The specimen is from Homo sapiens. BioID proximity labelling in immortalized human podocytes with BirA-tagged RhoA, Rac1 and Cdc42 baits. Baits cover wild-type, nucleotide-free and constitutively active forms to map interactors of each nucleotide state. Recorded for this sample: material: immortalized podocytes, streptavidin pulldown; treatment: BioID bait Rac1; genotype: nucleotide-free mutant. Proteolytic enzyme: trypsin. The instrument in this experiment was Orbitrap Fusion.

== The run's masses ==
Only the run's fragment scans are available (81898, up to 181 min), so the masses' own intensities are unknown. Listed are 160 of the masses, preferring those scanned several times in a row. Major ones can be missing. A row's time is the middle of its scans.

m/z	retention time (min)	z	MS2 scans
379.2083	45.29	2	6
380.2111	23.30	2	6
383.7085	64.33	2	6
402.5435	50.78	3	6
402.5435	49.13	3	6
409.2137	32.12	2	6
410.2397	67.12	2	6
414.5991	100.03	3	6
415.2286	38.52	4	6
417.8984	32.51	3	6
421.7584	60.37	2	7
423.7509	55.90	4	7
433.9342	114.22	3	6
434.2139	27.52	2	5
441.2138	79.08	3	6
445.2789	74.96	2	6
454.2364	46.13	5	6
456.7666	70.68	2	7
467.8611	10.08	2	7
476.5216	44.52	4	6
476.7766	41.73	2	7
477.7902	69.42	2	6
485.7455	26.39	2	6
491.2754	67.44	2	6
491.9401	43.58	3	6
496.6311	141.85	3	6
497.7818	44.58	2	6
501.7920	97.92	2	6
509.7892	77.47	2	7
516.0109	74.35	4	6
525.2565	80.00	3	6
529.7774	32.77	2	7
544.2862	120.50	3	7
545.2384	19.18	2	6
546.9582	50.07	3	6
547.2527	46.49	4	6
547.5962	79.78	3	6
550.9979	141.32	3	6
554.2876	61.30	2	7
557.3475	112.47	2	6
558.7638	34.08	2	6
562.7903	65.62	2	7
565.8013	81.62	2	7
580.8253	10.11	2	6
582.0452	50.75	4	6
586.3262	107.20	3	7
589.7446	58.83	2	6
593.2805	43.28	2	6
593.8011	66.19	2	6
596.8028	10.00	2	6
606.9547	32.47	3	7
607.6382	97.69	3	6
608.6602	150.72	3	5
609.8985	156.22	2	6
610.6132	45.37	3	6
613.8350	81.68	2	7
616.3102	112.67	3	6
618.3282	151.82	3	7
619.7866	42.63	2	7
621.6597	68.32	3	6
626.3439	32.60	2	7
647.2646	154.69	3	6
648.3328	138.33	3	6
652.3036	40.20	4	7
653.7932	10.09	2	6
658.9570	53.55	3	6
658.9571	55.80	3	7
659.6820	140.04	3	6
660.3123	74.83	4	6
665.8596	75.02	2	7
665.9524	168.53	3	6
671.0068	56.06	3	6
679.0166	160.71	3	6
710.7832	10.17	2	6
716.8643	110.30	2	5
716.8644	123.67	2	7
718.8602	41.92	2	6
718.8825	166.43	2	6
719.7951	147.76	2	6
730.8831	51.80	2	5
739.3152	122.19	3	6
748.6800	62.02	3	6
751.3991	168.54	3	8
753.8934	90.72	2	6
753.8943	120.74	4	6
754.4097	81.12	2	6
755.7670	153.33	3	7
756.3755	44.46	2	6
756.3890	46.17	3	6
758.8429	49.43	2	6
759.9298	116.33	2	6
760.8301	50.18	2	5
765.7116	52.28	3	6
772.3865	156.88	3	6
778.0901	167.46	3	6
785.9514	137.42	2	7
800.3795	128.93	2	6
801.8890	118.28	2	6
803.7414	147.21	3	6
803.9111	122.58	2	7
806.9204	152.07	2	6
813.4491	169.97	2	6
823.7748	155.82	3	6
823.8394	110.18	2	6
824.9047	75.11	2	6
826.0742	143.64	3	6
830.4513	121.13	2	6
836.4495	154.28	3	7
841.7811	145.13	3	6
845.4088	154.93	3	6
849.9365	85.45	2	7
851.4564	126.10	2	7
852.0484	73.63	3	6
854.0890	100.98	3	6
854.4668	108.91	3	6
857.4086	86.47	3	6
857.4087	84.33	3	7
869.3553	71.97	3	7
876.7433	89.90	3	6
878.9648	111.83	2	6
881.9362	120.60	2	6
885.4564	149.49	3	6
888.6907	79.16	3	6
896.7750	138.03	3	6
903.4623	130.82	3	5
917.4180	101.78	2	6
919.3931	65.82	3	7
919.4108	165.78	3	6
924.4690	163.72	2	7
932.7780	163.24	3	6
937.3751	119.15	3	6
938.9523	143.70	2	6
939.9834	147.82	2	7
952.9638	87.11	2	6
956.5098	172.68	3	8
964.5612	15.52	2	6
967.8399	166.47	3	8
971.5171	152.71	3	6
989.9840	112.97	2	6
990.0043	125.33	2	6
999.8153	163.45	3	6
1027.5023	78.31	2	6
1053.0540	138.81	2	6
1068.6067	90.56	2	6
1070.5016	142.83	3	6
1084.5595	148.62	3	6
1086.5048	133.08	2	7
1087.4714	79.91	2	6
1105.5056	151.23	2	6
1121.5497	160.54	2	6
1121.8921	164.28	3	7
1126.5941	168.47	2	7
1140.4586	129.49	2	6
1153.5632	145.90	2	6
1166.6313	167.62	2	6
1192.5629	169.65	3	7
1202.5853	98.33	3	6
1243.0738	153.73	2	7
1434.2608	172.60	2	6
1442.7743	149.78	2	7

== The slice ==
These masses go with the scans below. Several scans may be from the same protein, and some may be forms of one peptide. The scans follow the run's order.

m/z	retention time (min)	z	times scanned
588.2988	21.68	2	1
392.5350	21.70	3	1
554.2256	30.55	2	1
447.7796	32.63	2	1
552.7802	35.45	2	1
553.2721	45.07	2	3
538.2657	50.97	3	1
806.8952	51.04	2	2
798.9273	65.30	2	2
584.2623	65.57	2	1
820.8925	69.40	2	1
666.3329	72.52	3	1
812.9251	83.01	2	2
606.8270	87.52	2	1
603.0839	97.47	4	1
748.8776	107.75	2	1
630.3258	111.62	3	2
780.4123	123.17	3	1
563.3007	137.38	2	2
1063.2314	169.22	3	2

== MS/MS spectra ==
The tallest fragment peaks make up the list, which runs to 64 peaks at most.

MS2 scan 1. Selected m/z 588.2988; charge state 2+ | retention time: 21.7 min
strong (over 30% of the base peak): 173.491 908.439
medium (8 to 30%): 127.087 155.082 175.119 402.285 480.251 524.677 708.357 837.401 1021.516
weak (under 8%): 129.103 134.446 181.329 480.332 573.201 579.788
Fragment annotation: 908.439 y9 | 155.082 b2 | 837.401 y8 | 708.357 y7 | 127.087 a2 | 1021.516 y10 | 579.788 parent-NH3++ | 129.103 y1-H2O
Match: GPLAESSDSGKK
Match confidence: 0.90
Competing matches: none close
Source protein: SH3 domain-containing protein 19 (SH3D19, Q5HYK7)

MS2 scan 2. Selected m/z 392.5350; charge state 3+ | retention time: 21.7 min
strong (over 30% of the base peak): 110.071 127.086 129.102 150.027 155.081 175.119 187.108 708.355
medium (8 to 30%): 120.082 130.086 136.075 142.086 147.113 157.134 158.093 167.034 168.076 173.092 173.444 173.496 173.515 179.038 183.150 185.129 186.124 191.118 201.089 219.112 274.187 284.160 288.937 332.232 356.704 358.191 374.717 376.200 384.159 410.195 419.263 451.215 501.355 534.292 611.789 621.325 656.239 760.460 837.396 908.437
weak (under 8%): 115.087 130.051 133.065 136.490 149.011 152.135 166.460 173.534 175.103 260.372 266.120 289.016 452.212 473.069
Same neutral mass as scan 1, in a different charge state and at about the same time. Shared peaks include scan 1's b2, y7, y8 and y9.
Fragment annotation: 129.102 y1-H2O | 155.081 b2 | 127.086 a2 | 708.355 y7 | 419.263 y4 | 147.113 y1 | 837.396 y8 | 130.086 y1-NH3 | 621.325 y6 | 534.292 y5 | 332.232 y3 | 908.437 y9 | 410.195 y8-H2O++
Match: GPLAESSDSGKK
Match confidence: 0.99
Competing matches: none close
Source protein: SH3 domain-containing protein 19 (SH3D19, Q5HYK7)

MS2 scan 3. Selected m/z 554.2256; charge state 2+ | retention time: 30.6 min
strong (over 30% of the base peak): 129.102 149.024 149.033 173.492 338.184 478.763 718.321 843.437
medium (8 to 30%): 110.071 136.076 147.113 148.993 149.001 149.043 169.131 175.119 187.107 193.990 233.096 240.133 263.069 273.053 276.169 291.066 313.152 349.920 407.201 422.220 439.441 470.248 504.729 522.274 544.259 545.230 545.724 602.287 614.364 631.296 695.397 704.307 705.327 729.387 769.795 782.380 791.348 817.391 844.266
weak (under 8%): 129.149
Fragment annotation: 718.321 y6 | 129.102 y1-H2O | 817.391 y7 | 545.230 parent-H2O++ | 631.296 y5 | 147.113 y1 | 544.259 y4 | 263.069 a2 | 291.066 b2 | 844.266 b7-H2O | 110.071 Imm-H | 407.201 y3 | 273.053 b2-H2O
Match: EC[Carboxymethyl]VSSHC[Carboxymethyl]VK
Match confidence: 0.99
Competing matches: none close
Source protein: SH3 domain-containing protein 19 (SH3D19, Q5HYK7)

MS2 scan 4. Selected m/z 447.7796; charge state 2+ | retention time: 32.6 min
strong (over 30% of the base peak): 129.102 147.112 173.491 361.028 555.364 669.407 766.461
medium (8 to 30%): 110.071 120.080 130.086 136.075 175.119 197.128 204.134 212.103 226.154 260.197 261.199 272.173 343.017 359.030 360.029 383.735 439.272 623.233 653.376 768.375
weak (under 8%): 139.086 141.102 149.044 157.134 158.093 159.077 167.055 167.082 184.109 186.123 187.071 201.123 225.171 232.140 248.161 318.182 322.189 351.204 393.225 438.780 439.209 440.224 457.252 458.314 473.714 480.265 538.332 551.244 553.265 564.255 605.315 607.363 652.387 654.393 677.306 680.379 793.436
Fragment annotation: 766.461 y7 | 555.364 y5 | 669.407 y6 | 175.119 y1 | 439.272 parent-NH3++ | 383.735 y7++ | 226.154 b2 | 652.387 y6-NH3 | 538.332 y5-NH3 | 322.189 b3-H2O | 438.780 parent-H2O++ | 158.093 y1-NH3 | 458.314 y4 | 607.363 b6
Match: KPNPGLIR
Match confidence: 0.99
Competing matches: none close
Source protein: SH3 domain-containing protein 19 (SH3D19, Q5HYK7)

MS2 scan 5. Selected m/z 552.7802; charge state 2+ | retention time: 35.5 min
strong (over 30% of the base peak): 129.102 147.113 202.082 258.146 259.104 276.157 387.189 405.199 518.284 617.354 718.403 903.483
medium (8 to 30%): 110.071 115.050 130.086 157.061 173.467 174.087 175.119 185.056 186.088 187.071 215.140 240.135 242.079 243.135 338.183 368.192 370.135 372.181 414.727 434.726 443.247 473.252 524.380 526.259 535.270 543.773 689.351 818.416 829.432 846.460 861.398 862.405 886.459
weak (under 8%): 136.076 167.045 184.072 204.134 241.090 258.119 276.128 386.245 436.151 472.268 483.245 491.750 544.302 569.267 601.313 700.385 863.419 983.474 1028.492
Fragment annotation: 718.403 y6 | 903.483 y8 | 518.284 y4 | 202.082 b2 | 259.104 b3 | 387.189 y3-H2O | 617.354 y5 | 405.199 y3 | 276.157 y2 | 147.113 y1 | 129.102 y1-H2O | 258.146 y2-H2O | 185.056 b2-NH3 | 886.459 y8-NH3 | 829.432 y7-NH3 | 846.460 y7 | 130.086 y1-NH3 | 243.135 int. IE | 174.087 a2 | 370.135 b4-NH3 | 215.140 int. IE-CO | 242.079 b3-NH3 | 414.727 y7-H2O++ | 186.088 int. GQ | 543.773 parent-H2O++ | 372.181 int. IEE | 569.267 b6-H2O | 700.385 y6-H2O | 184.072 b2-H2O
Match: SNGQTVIEEK
Match confidence: 0.99
Competing matches: none close
Source protein: Isoform 1 of Rho guanine nucleotide exchange factor 7 (ARHGEF7, Q14155-1) (or a close relative)

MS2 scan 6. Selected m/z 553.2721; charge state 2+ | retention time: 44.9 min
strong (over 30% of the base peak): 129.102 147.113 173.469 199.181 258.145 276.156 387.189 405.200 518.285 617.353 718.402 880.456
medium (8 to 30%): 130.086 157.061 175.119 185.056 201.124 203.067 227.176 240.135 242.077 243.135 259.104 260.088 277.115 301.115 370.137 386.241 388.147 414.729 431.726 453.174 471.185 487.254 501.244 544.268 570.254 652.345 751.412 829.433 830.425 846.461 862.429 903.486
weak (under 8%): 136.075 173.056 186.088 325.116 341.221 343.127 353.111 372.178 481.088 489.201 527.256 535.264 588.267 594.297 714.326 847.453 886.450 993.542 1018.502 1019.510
Relative to scan 5, this peptide measures about 0.98 Da heavier. Shared peaks include scan 5's y1, y2, y3, y4, y5, y6, y7 and y8. Shifted by that mass: that scan's b2 to 203.067, b3 to 260.088.
Fragment annotation: 718.402 y6 | 518.285 y4 | 617.353 y5 | 276.156 y2 | 387.189 y3-H2O | 405.200 y3 | 258.145 y2-H2O | 147.113 y1 | 129.102 y1-H2O | 203.067 b2 | 903.486 y8 | 829.433 y7-NH3 | 846.461 y7 | 130.086 y1-NH3 | 260.088 b3 | 414.729 y7-H2O++ | 243.135 int. IE | 570.254 b6-H2O | 242.077 b3-H2O | 370.137 b4-H2O | 388.147 b4 | 471.185 b5-H2O | 501.244 y9-NH3++ | 544.268 parent-H2O++ | 201.124 int. TV | 185.056 b2-H2O | 301.115 int. N[Deamidated]GQ | 186.088 int. GQ | 1019.510 y9 M+1 | 1018.502 y9 | 588.267 b6 | 886.450 y8-NH3 | 489.201 b5 | 372.178 int. IEE | 173.056 int. N[Deamidated]G
Match: SN[Deamidated]GQTVIEEK
Match confidence: 0.98
Competing matches: none close
Source protein: Isoform 1 of Rho guanine nucleotide exchange factor 7 (ARHGEF7, Q14155-1) (or a close relative)

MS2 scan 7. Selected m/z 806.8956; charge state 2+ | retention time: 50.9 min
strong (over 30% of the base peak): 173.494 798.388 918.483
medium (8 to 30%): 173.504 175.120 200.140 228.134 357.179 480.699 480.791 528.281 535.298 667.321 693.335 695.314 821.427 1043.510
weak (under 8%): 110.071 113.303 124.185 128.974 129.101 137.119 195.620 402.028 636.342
Fragment annotation: 918.483 y9 | 798.388 parent-NH3++ | 695.314 b6 | 667.321 a6 | 228.134 b2 | 200.140 a2 | 693.335 y13++ | 175.120 y1 | 357.179 b3 | 528.281 y10++ | 821.427 y8 | 535.298 y5 | 636.342 y6 | 110.071 Imm-H
Match: NLESNHPGQTGGFVR
Match confidence: 0.99
Competing matches: none close
Source protein: SH3 domain-containing protein 19 (SH3D19, Q5HYK7)

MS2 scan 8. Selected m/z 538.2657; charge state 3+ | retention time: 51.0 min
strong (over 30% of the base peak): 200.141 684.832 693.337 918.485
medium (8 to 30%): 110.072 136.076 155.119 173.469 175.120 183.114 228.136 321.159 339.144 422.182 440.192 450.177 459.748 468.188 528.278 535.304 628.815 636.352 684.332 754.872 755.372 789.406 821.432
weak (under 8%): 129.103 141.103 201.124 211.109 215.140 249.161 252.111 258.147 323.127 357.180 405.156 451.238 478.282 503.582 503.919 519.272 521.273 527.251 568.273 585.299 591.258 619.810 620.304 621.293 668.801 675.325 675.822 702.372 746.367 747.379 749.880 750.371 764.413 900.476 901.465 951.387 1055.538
The same neutral mass as scan 7, at another charge and at about the same time. Recurring here: scan 7's b3, y1, y5, y6, y8, y9, y10++ and y13++.
Fragment annotation: 918.485 y9 | 200.141 a2 | 693.337 y13++ | 684.832 y13-H2O++ M+1 | 684.332 y13-H2O++ | 175.120 y1 | 628.815 y12++ | 110.072 Imm-H | 535.304 y5 | 228.136 b2 | 821.432 y8 | 636.352 y6 | 459.748 y9++ | 468.188 int. ESNH | 339.144 int. SNH | 528.278 y10++ | 620.304 y12-NH3++ | 519.272 y10-H2O++ | 211.109 b2-NH3 | 764.413 y7 | 901.465 y9-NH3 | 357.180 b3 | 478.282 y4 | 749.880 y14++ | 451.238 y9-NH3++ | 619.810 y12-H2O++ | 900.476 y9-H2O | 252.111 int. NH | 585.299 y11++ | 747.379 y7-NH3 | 1055.538 y10
Match: NLESNHPGQTGGFVR
Match confidence: 0.99
Competing matches: none close
Source protein: SH3 domain-containing protein 19 (SH3D19, Q5HYK7)

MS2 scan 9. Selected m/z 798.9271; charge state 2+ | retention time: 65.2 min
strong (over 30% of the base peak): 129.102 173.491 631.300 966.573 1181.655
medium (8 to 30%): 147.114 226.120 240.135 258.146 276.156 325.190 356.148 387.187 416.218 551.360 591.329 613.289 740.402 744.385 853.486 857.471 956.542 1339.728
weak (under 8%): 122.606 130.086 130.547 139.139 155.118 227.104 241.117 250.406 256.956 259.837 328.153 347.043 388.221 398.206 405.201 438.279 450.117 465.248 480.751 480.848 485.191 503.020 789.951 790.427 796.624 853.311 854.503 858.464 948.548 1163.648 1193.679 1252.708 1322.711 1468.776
Fragment annotation: 631.300 y5 | 1181.655 y10 | 966.573 b9 | 129.102 y1-H2O | 744.385 y6 | 416.218 b4 | 258.146 b2 | 857.471 y7 | 240.135 b2-H2O | 853.486 b8 | 276.156 y2 | 1339.728 y12 | 740.402 b7 | 325.190 int. PQV | 956.542 y8 | 226.120 int. PQ | 591.329 y10++ | 551.360 int. PQVLL | 613.289 y5-H2O | 147.114 y1 | 356.148 int. PEE | 387.187 y3-H2O | 790.427 parent-NH3++ | 485.191 int. PEEE | 130.086 y1-NH3 | 1468.776 y13 | 398.206 b4-H2O | 1322.711 y12-NH3 | 405.201 y3 | 1163.648 y10-H2O | 388.221 a4 | 328.153 b3-NH3 | 438.279 int. PQVL | 227.104 int. PE
Match: KESAPQVLLPEEEK
Match confidence: 0.99
Competing matches: none close
Source protein: Isoform 1 of Rho guanine nucleotide exchange factor 7 (ARHGEF7, Q14155-1) (or a close relative)

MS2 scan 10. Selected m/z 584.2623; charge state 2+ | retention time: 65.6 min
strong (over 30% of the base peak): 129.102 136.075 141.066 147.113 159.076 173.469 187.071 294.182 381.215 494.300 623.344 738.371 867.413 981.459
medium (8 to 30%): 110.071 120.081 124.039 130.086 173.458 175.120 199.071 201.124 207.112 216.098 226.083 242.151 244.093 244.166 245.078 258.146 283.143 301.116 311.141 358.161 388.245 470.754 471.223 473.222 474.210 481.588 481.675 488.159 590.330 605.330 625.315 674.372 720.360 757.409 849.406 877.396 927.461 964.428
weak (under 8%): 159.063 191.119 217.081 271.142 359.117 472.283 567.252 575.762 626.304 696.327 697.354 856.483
Fragment annotation: 159.076 a2 | 738.371 y6 | 381.215 y3 | 981.459 y8 | 187.071 b2 | 147.113 y1 | 867.413 y7 | 129.102 y1-H2O | 623.344 y5 | 494.300 y4 | 294.182 y2 | 244.093 int. EN | 964.428 y8-NH3 | 120.081 Imm-F | 226.083 int. EN-H2O | 130.086 y1-NH3 | 849.406 y7-H2O | 216.098 int. EN-CO | 605.330 y5-H2O | 720.360 y6-H2O | 301.116 b3 | 245.078 int. ED | 358.161 int. DEL | 201.124 int. LS | 217.081 int. ED-CO
Match: GENEDELSFK
Match confidence: 0.99
Competing matches: none close
Source protein: SH3 domain-containing protein 19 (SH3D19, Q5HYK7)

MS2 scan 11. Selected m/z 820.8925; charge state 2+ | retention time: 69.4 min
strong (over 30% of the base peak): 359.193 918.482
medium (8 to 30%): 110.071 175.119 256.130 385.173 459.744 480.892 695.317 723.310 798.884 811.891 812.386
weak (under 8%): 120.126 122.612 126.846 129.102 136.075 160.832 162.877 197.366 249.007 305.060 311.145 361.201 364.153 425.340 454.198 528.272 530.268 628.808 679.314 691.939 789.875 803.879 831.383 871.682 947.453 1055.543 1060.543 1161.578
Fragment annotation: 918.482 y9 | 812.386 parent-NH3++ | 385.173 b3 | 723.310 b6 | 110.071 Imm-H | 695.317 a6 | 175.119 y1 | 459.744 y9++ | 256.130 b2 | 811.891 parent-H2O++ | 1055.543 y10 | 628.808 y12++ | 528.272 y10++ | 454.198 b4-H2O
Match: [Formyl]-NLESNHPGQTGGFVR
Match confidence: 0.40
Competing matches: none of these (confidence 0.60)
Source protein: SH3 domain-containing protein 19 (SH3D19, Q5HYK7), if the peptide is right

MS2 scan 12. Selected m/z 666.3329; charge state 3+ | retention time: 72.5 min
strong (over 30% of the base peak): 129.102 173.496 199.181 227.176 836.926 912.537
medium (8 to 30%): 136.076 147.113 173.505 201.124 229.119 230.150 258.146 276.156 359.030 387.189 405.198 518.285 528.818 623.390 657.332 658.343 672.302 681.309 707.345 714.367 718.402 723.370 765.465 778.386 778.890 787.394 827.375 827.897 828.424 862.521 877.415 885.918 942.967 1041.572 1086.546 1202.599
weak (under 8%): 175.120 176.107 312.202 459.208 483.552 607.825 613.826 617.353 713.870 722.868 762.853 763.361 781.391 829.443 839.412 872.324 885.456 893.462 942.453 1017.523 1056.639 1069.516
Against scan 5, this peptide measures about 892.43 Da heavier. Recurring here: that scan's y1, y2, y3, y4, y5 and y6.
Fragment annotation: 199.181 a2 | 227.176 b2 | 836.926 y15-H3PO4++ | 129.102 y1-H2O | 518.285 y4 | 1086.546 y10-H3PO4 | 885.918 y15++ | 276.156 y2 | 787.394 y14-H3PO4++ | 718.402 y6 | 658.343 y12-H3PO4++ | 405.198 y3 | 147.113 y1 | 229.119 int. VE | 387.189 y3-H2O | 201.124 int. TV | 230.150 int. TK | 258.146 y2-H2O | 723.370 y13-H3PO4++ M+1 | 827.375 y14-H2O++ | 763.361 y13-H2O++ M+1 | 893.462 y16-H3PO4++ | 617.353 y5 | 762.853 y13-H2O++ | 722.868 y13-H3PO4++ | 942.453 y16++ | 607.825 y11-H3PO4++ | 1017.523 y9 | 459.208 int. VEET
Match: IIVEETKS[Phospho]NGQTVIEEK
Match confidence: 0.98
Competing matches: none close
Source protein: Isoform 1 of Rho guanine nucleotide exchange factor 7 (ARHGEF7, Q14155-1) (or a close relative)

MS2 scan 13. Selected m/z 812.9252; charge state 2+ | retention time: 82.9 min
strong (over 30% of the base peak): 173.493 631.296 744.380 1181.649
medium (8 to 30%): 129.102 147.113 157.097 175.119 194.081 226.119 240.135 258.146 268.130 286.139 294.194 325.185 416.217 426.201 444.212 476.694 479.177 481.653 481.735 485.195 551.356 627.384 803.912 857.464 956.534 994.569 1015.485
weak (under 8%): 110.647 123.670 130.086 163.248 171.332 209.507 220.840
Relative to scan 9, this peptide measures about 28.00 Da heavier. Shared peaks include scan 9's y1, y5, y6, y7, y8 and y10. Shifted by that mass: scan 9's b2 to 286.139, b4 to 444.212, b9 to 994.569.
Fragment annotation: 631.296 y5 | 1181.649 y10 | 744.380 y6 | 444.212 b4 | 857.464 y7 | 426.201 b4-H2O | 286.139 b2 | 268.130 b2-H2O | 129.102 a1 | 147.113 y1 | 258.146 a2 | 416.217 a4 | 956.534 y8 | 994.569 b9 | 226.119 int. PQ | 803.912 parent-H2O++ | 325.185 int. PQV | 157.097 b1 | 551.356 int. PQVLL | 130.086 y1-NH3
Match: [Formyl]-KESAPQVLLPEEEK
Match confidence: 0.85
Competing matches: none of these (confidence 0.15)
Source protein: Isoform 1 of Rho guanine nucleotide exchange factor 7 (ARHGEF7, Q14155-1) (or a close relative)

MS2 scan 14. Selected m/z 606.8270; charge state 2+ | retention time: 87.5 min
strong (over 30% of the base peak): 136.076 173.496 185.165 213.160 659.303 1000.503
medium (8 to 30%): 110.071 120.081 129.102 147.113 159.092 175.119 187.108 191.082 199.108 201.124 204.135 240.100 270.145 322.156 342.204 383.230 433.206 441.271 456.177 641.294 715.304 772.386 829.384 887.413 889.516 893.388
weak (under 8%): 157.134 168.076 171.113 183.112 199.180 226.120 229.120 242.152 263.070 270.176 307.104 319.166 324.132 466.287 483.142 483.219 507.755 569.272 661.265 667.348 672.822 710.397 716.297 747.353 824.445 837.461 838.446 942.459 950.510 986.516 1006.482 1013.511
Fragment annotation: 659.303 y7 | 185.165 a2 | 213.160 b2 | 1000.503 y10 | 129.102 y1-H2O | 456.177 int. PEGGN[Deamidated] | 887.413 y9 | 441.271 b4 | 772.386 y8 | 342.204 int. IID | 433.206 y5 | 641.294 y7-H2O | 147.113 y1 | 204.135 y2 | 187.108 y2-NH3 | 201.124 int. ID-CO | 229.120 int. ID | 319.166 y3
Match: VIIDIPEGGN[Deamidated]GK
Match confidence: 0.95
Competing matches: none close
Source protein: SH3 domain-containing protein 19 (SH3D19, Q5HYK7)

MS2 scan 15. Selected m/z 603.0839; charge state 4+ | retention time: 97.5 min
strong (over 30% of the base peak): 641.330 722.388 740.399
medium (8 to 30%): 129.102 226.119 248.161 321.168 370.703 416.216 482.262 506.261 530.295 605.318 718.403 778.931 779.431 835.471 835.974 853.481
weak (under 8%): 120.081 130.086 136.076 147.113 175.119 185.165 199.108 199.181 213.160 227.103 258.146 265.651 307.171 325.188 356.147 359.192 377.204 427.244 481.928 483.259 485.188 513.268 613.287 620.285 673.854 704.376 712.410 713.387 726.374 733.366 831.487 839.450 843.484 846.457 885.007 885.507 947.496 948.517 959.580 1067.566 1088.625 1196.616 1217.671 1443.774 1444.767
Compared with scan 9, the neutral mass is about 812.47 Da heavier. Shared peaks include that scan's b2, b4, b7, b8 and y1. Moved by the same mass: that scan's y2 to 1088.625 (y9 here), y3 to 1217.671 (y10 here), y5 to 1443.774 (y12 here).
Fragment annotation: 722.388 y12++ | 641.330 b6 | 740.399 b7 | 779.431 y13++ M+1 | 778.931 y13++ | 416.216 b4 | 853.481 b8 | 248.161 y2 | 129.102 y1-H2O | 835.974 y14++ M+1 | 226.119 int. PQ | 718.403 y6 | 835.471 y14++ | 321.168 b6++ | 370.703 b7++ | 482.262 y12+++ M+1 | 605.318 y5 | 481.928 y12+++ | 227.103 int. PE | 831.487 y7 | 613.287 int. PEEEK | 726.374 int. PEEEKI | 356.147 int. PEE | 213.160 int. VL | 885.507 y15++ M+1 | 147.113 y1 | 1217.671 y10 | 513.268 b5 | 199.108 int. PE-CO | 1444.767 y12 M+1 | 673.854 y11++ | 713.387 y12-H2O++ | 959.580 y8 | 258.146 b2 | 377.204 y3 | 1443.774 y12 | 885.007 y15++ | 359.192 y3-H2O | 185.165 int. VL-CO | 1088.625 y9 | 130.086 y1-NH3 | 485.188 int. PEEE | 325.188 int. PQV | 427.244 b8++
Match: KESAPQVLLPEEEKIIVEETK
Match confidence: 0.99
Competing matches: none close
Source protein: Isoform 1 of Rho guanine nucleotide exchange factor 7 (ARHGEF7, Q14155-1) (or a close relative)

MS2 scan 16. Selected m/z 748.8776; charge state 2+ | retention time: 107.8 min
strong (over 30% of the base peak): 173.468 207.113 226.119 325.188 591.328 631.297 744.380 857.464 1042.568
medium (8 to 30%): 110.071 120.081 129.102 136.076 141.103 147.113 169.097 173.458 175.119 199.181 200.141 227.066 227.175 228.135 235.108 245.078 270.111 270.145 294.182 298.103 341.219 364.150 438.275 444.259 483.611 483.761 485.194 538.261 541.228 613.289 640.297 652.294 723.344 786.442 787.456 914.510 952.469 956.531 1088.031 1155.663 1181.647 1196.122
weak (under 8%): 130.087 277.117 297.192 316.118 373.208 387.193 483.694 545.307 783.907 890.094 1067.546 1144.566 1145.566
Against scan 13, this peptide measures about 128.10 Da lighter. The peaks in common include that scan's y1, y5, y6, y7, y8 and y10. Shifted by that mass: that scan's b4 to 316.118 (b3 here).
Fragment annotation: 631.297 y5 | 857.464 y7 | 744.380 y6 | 591.328 y10++ | 325.188 int. PQV | 956.531 y8 | 341.219 int. QVL | 1181.647 y10 | 129.102 y1-H2O | 298.103 b3-H2O | 227.066 b2-H2O | 640.297 b6 | 245.078 b2 | 438.275 int. PQVL | 147.113 y1 | 613.289 y5-H2O | 541.228 b5 | 387.193 y3-H2O | 130.087 y1-NH3 | 316.118 b3
Match: [Formyl]-ESAPQVLLPEEEK
Match confidence: 0.55
Competing matches: ES[Formyl]APQVLLPEEEK (confidence 0.30); none of these (confidence 0.15)
Positional isomers that this scan does not fully resolve.
Source protein: Isoform 1 of Rho guanine nucleotide exchange factor 7 (ARHGEF7, Q14155-1) (or a close relative)

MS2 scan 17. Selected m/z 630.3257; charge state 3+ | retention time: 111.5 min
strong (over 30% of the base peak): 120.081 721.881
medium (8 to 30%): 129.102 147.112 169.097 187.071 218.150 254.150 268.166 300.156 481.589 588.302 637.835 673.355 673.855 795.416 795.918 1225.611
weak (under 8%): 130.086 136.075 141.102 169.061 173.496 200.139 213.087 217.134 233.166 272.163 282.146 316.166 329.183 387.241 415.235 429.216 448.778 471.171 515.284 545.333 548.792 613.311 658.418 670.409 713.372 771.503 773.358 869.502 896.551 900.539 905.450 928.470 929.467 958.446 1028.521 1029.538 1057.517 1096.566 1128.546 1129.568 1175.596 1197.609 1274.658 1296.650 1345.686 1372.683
Fragment annotation: 721.881 y13++ | 120.081 Imm-F | 795.918 y14++ M+1 | 218.150 y2 | 795.416 y14++ | 673.855 y12++ M+1 | 673.355 y12++ | 637.835 y11++ | 187.071 b2 | 169.097 int. PA | 300.156 b3 | 147.112 y1 | 129.102 y1-H2O | 588.302 y10++ | 268.166 int. PAV | 1175.596 y10 | 169.061 b2-H2O | 130.086 y1-NH3 | 515.284 y5 | 929.467 y8 | 415.235 int. GIFP | 1028.521 y9 | 141.102 int. PA-CO | 282.146 b3-H2O | 773.358 y7 | 670.409 int. PAVFVR | 200.139 y2-H2O | 272.163 a3 | 316.166 int. FPA | 329.183 y3-H2O | 1274.658 y11 | 1345.686 y12 | 429.216 b4-H2O | 713.372 y13-NH3++
Match: EGIFPAVFVRPC[Carboxymethyl]PAEAK
Match confidence: 0.99
Competing matches: none close
Source protein: SH3 domain-containing protein 19 (SH3D19, Q5HYK7)

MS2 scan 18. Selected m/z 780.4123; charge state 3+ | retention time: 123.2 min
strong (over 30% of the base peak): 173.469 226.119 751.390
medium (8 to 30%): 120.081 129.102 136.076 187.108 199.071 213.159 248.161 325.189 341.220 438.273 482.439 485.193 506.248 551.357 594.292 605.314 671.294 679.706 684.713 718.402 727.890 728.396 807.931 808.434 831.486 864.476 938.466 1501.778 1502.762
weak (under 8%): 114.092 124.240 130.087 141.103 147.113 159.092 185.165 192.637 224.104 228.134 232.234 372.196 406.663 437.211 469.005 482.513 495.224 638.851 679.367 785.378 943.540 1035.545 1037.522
Fragment annotation: 751.390 y12++ | 325.189 int. PQV | 718.402 y6 | 808.434 y13++ M+1 | 438.273 int. PQVL | 684.713 y17+++ | 551.357 int. PQVLL | 1501.778 y12 | 199.071 b2-H2O | 831.486 y7 | 671.294 int. PEEEK[Carboxymethyl] | 807.931 y13++ | 864.476 y14++ | 605.314 y5 | 129.102 y1-H2O | 248.161 y2 | 594.292 b6-H2O | 506.248 y4 | 485.193 int. PEEE | 341.220 int. QVL | 147.113 y1 | 495.224 b5-H2O | 130.087 y1-NH3
Match: ESAPQVLLPEEEK[Carboxymethyl]IIVEETK
Match confidence: 0.35
Competing matches: none of these (confidence 0.65)
Source protein: Isoform 1 of Rho guanine nucleotide exchange factor 7 (ARHGEF7, Q14155-1) (or a close relative), if the peptide is right

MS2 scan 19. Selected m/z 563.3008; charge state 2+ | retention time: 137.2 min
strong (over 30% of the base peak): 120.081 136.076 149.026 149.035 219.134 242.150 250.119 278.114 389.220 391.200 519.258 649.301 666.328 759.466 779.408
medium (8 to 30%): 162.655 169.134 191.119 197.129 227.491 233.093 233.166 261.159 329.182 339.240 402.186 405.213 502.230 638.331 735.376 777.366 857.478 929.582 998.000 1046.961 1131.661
Fragment annotation: 250.119 a2 | 666.328 b5 | 391.200 b3 | 389.220 int. IQF | 219.134 y2 | 242.150 int. IQ | 278.114 b2 | 649.301 b5-NH3 | 519.258 b4 | 136.076 Imm-Y | 120.081 Imm-F | 779.408 b6 | 261.159 int. FL | 329.182 y3-H2O | 502.230 b4-NH3 | 638.331 a5 | 233.166 int. FL-CO | 405.213 int. YIQ
Match: NYIQFLQIS
Match confidence: 0.99
Competing matches: none close
Source protein: SH3 domain-containing protein 19 (SH3D19, Q5HYK7)

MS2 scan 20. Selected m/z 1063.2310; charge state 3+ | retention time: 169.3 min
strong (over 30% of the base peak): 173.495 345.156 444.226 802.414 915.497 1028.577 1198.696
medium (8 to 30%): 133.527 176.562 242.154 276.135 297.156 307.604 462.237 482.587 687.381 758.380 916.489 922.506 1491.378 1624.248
Fragment annotation: 444.226 b4-H2O | 802.414 y7 | 345.156 b3-H2O | 1198.696 y11 | 915.497 y8 | 1028.577 y9 | 276.135 b2 | 297.156 int. PAQ | 758.380 b7 | 687.381 y6 | 462.237 b4
Match: FQSVPAQPGQTSPLLQYFGILLDQGQLNK
Match confidence: 0.90
Competing matches: none close
Source protein: Clathrin heavy chain 1 (CLTC, Q00610)

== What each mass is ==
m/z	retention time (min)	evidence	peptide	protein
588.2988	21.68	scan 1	GPLAESSDSGKK	SH3D19
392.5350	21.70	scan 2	GPLAESSDSGKK	SH3D19
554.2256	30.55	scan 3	EC[Carboxymethyl]VSSHC[Carboxymethyl]VK	SH3D19
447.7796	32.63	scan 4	KPNPGLIR	SH3D19
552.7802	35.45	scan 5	SNGQTVIEEK	ARHGEF7 (or a close relative)
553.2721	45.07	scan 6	SN[Deamidated]GQTVIEEK	ARHGEF7 (or a close relative)
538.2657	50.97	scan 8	NLESNHPGQTGGFVR	SH3D19
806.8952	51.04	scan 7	NLESNHPGQTGGFVR	SH3D19
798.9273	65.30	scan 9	KESAPQVLLPEEEK	ARHGEF7 (or a close relative)
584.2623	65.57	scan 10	GENEDELSFK	SH3D19
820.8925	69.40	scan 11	[Formyl]-NLESNHPGQTGGFVR (only a guess)	SH3D19, if the peptide is right
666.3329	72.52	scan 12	IIVEETKS[Phospho]NGQTVIEEK	ARHGEF7 (or a close relative)
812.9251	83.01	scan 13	[Formyl]-KESAPQVLLPEEEK	ARHGEF7 (or a close relative)
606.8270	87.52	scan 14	VIIDIPEGGN[Deamidated]GK	SH3D19
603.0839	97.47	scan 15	KESAPQVLLPEEEKIIVEETK	ARHGEF7 (or a close relative)
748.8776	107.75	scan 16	[Formyl]-ESAPQVLLPEEEK (site uncertain)	ARHGEF7 (or a close relative)
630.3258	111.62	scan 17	EGIFPAVFVRPC[Carboxymethyl]PAEAK	SH3D19
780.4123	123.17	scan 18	ESAPQVLLPEEEK[Carboxymethyl]IIVEETK (only a guess)	ARHGEF7 (or a close relative), if the peptide is right
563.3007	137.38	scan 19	NYIQFLQIS	SH3D19
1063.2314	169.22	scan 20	FQSVPAQPGQTSPLLQYFGILLDQGQLNK	CLTC

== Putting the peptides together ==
- Scans 1, 2, 3, 4, 7, 8, 10, 14, 17 and 19: 8 peptides of SH3 domain-containing protein 19 (SH3D19, Q5HYK7). These scans cover residues 106-113, 123-134, 304-318, 551-562, 564-572, 707-723, 743-752 and 782-790 of its 790 residues. Scan 11 may belong here too.
- Scans 5, 6, 9, 12, 13, 15 and 16: 5 peptides of Isoform 1 of Rho guanine nucleotide exchange factor 7 (ARHGEF7, Q14155-1). These scans cover residues 558-588 of its 646 residues. Each could also come from a close relative. Scan 18 may belong here too.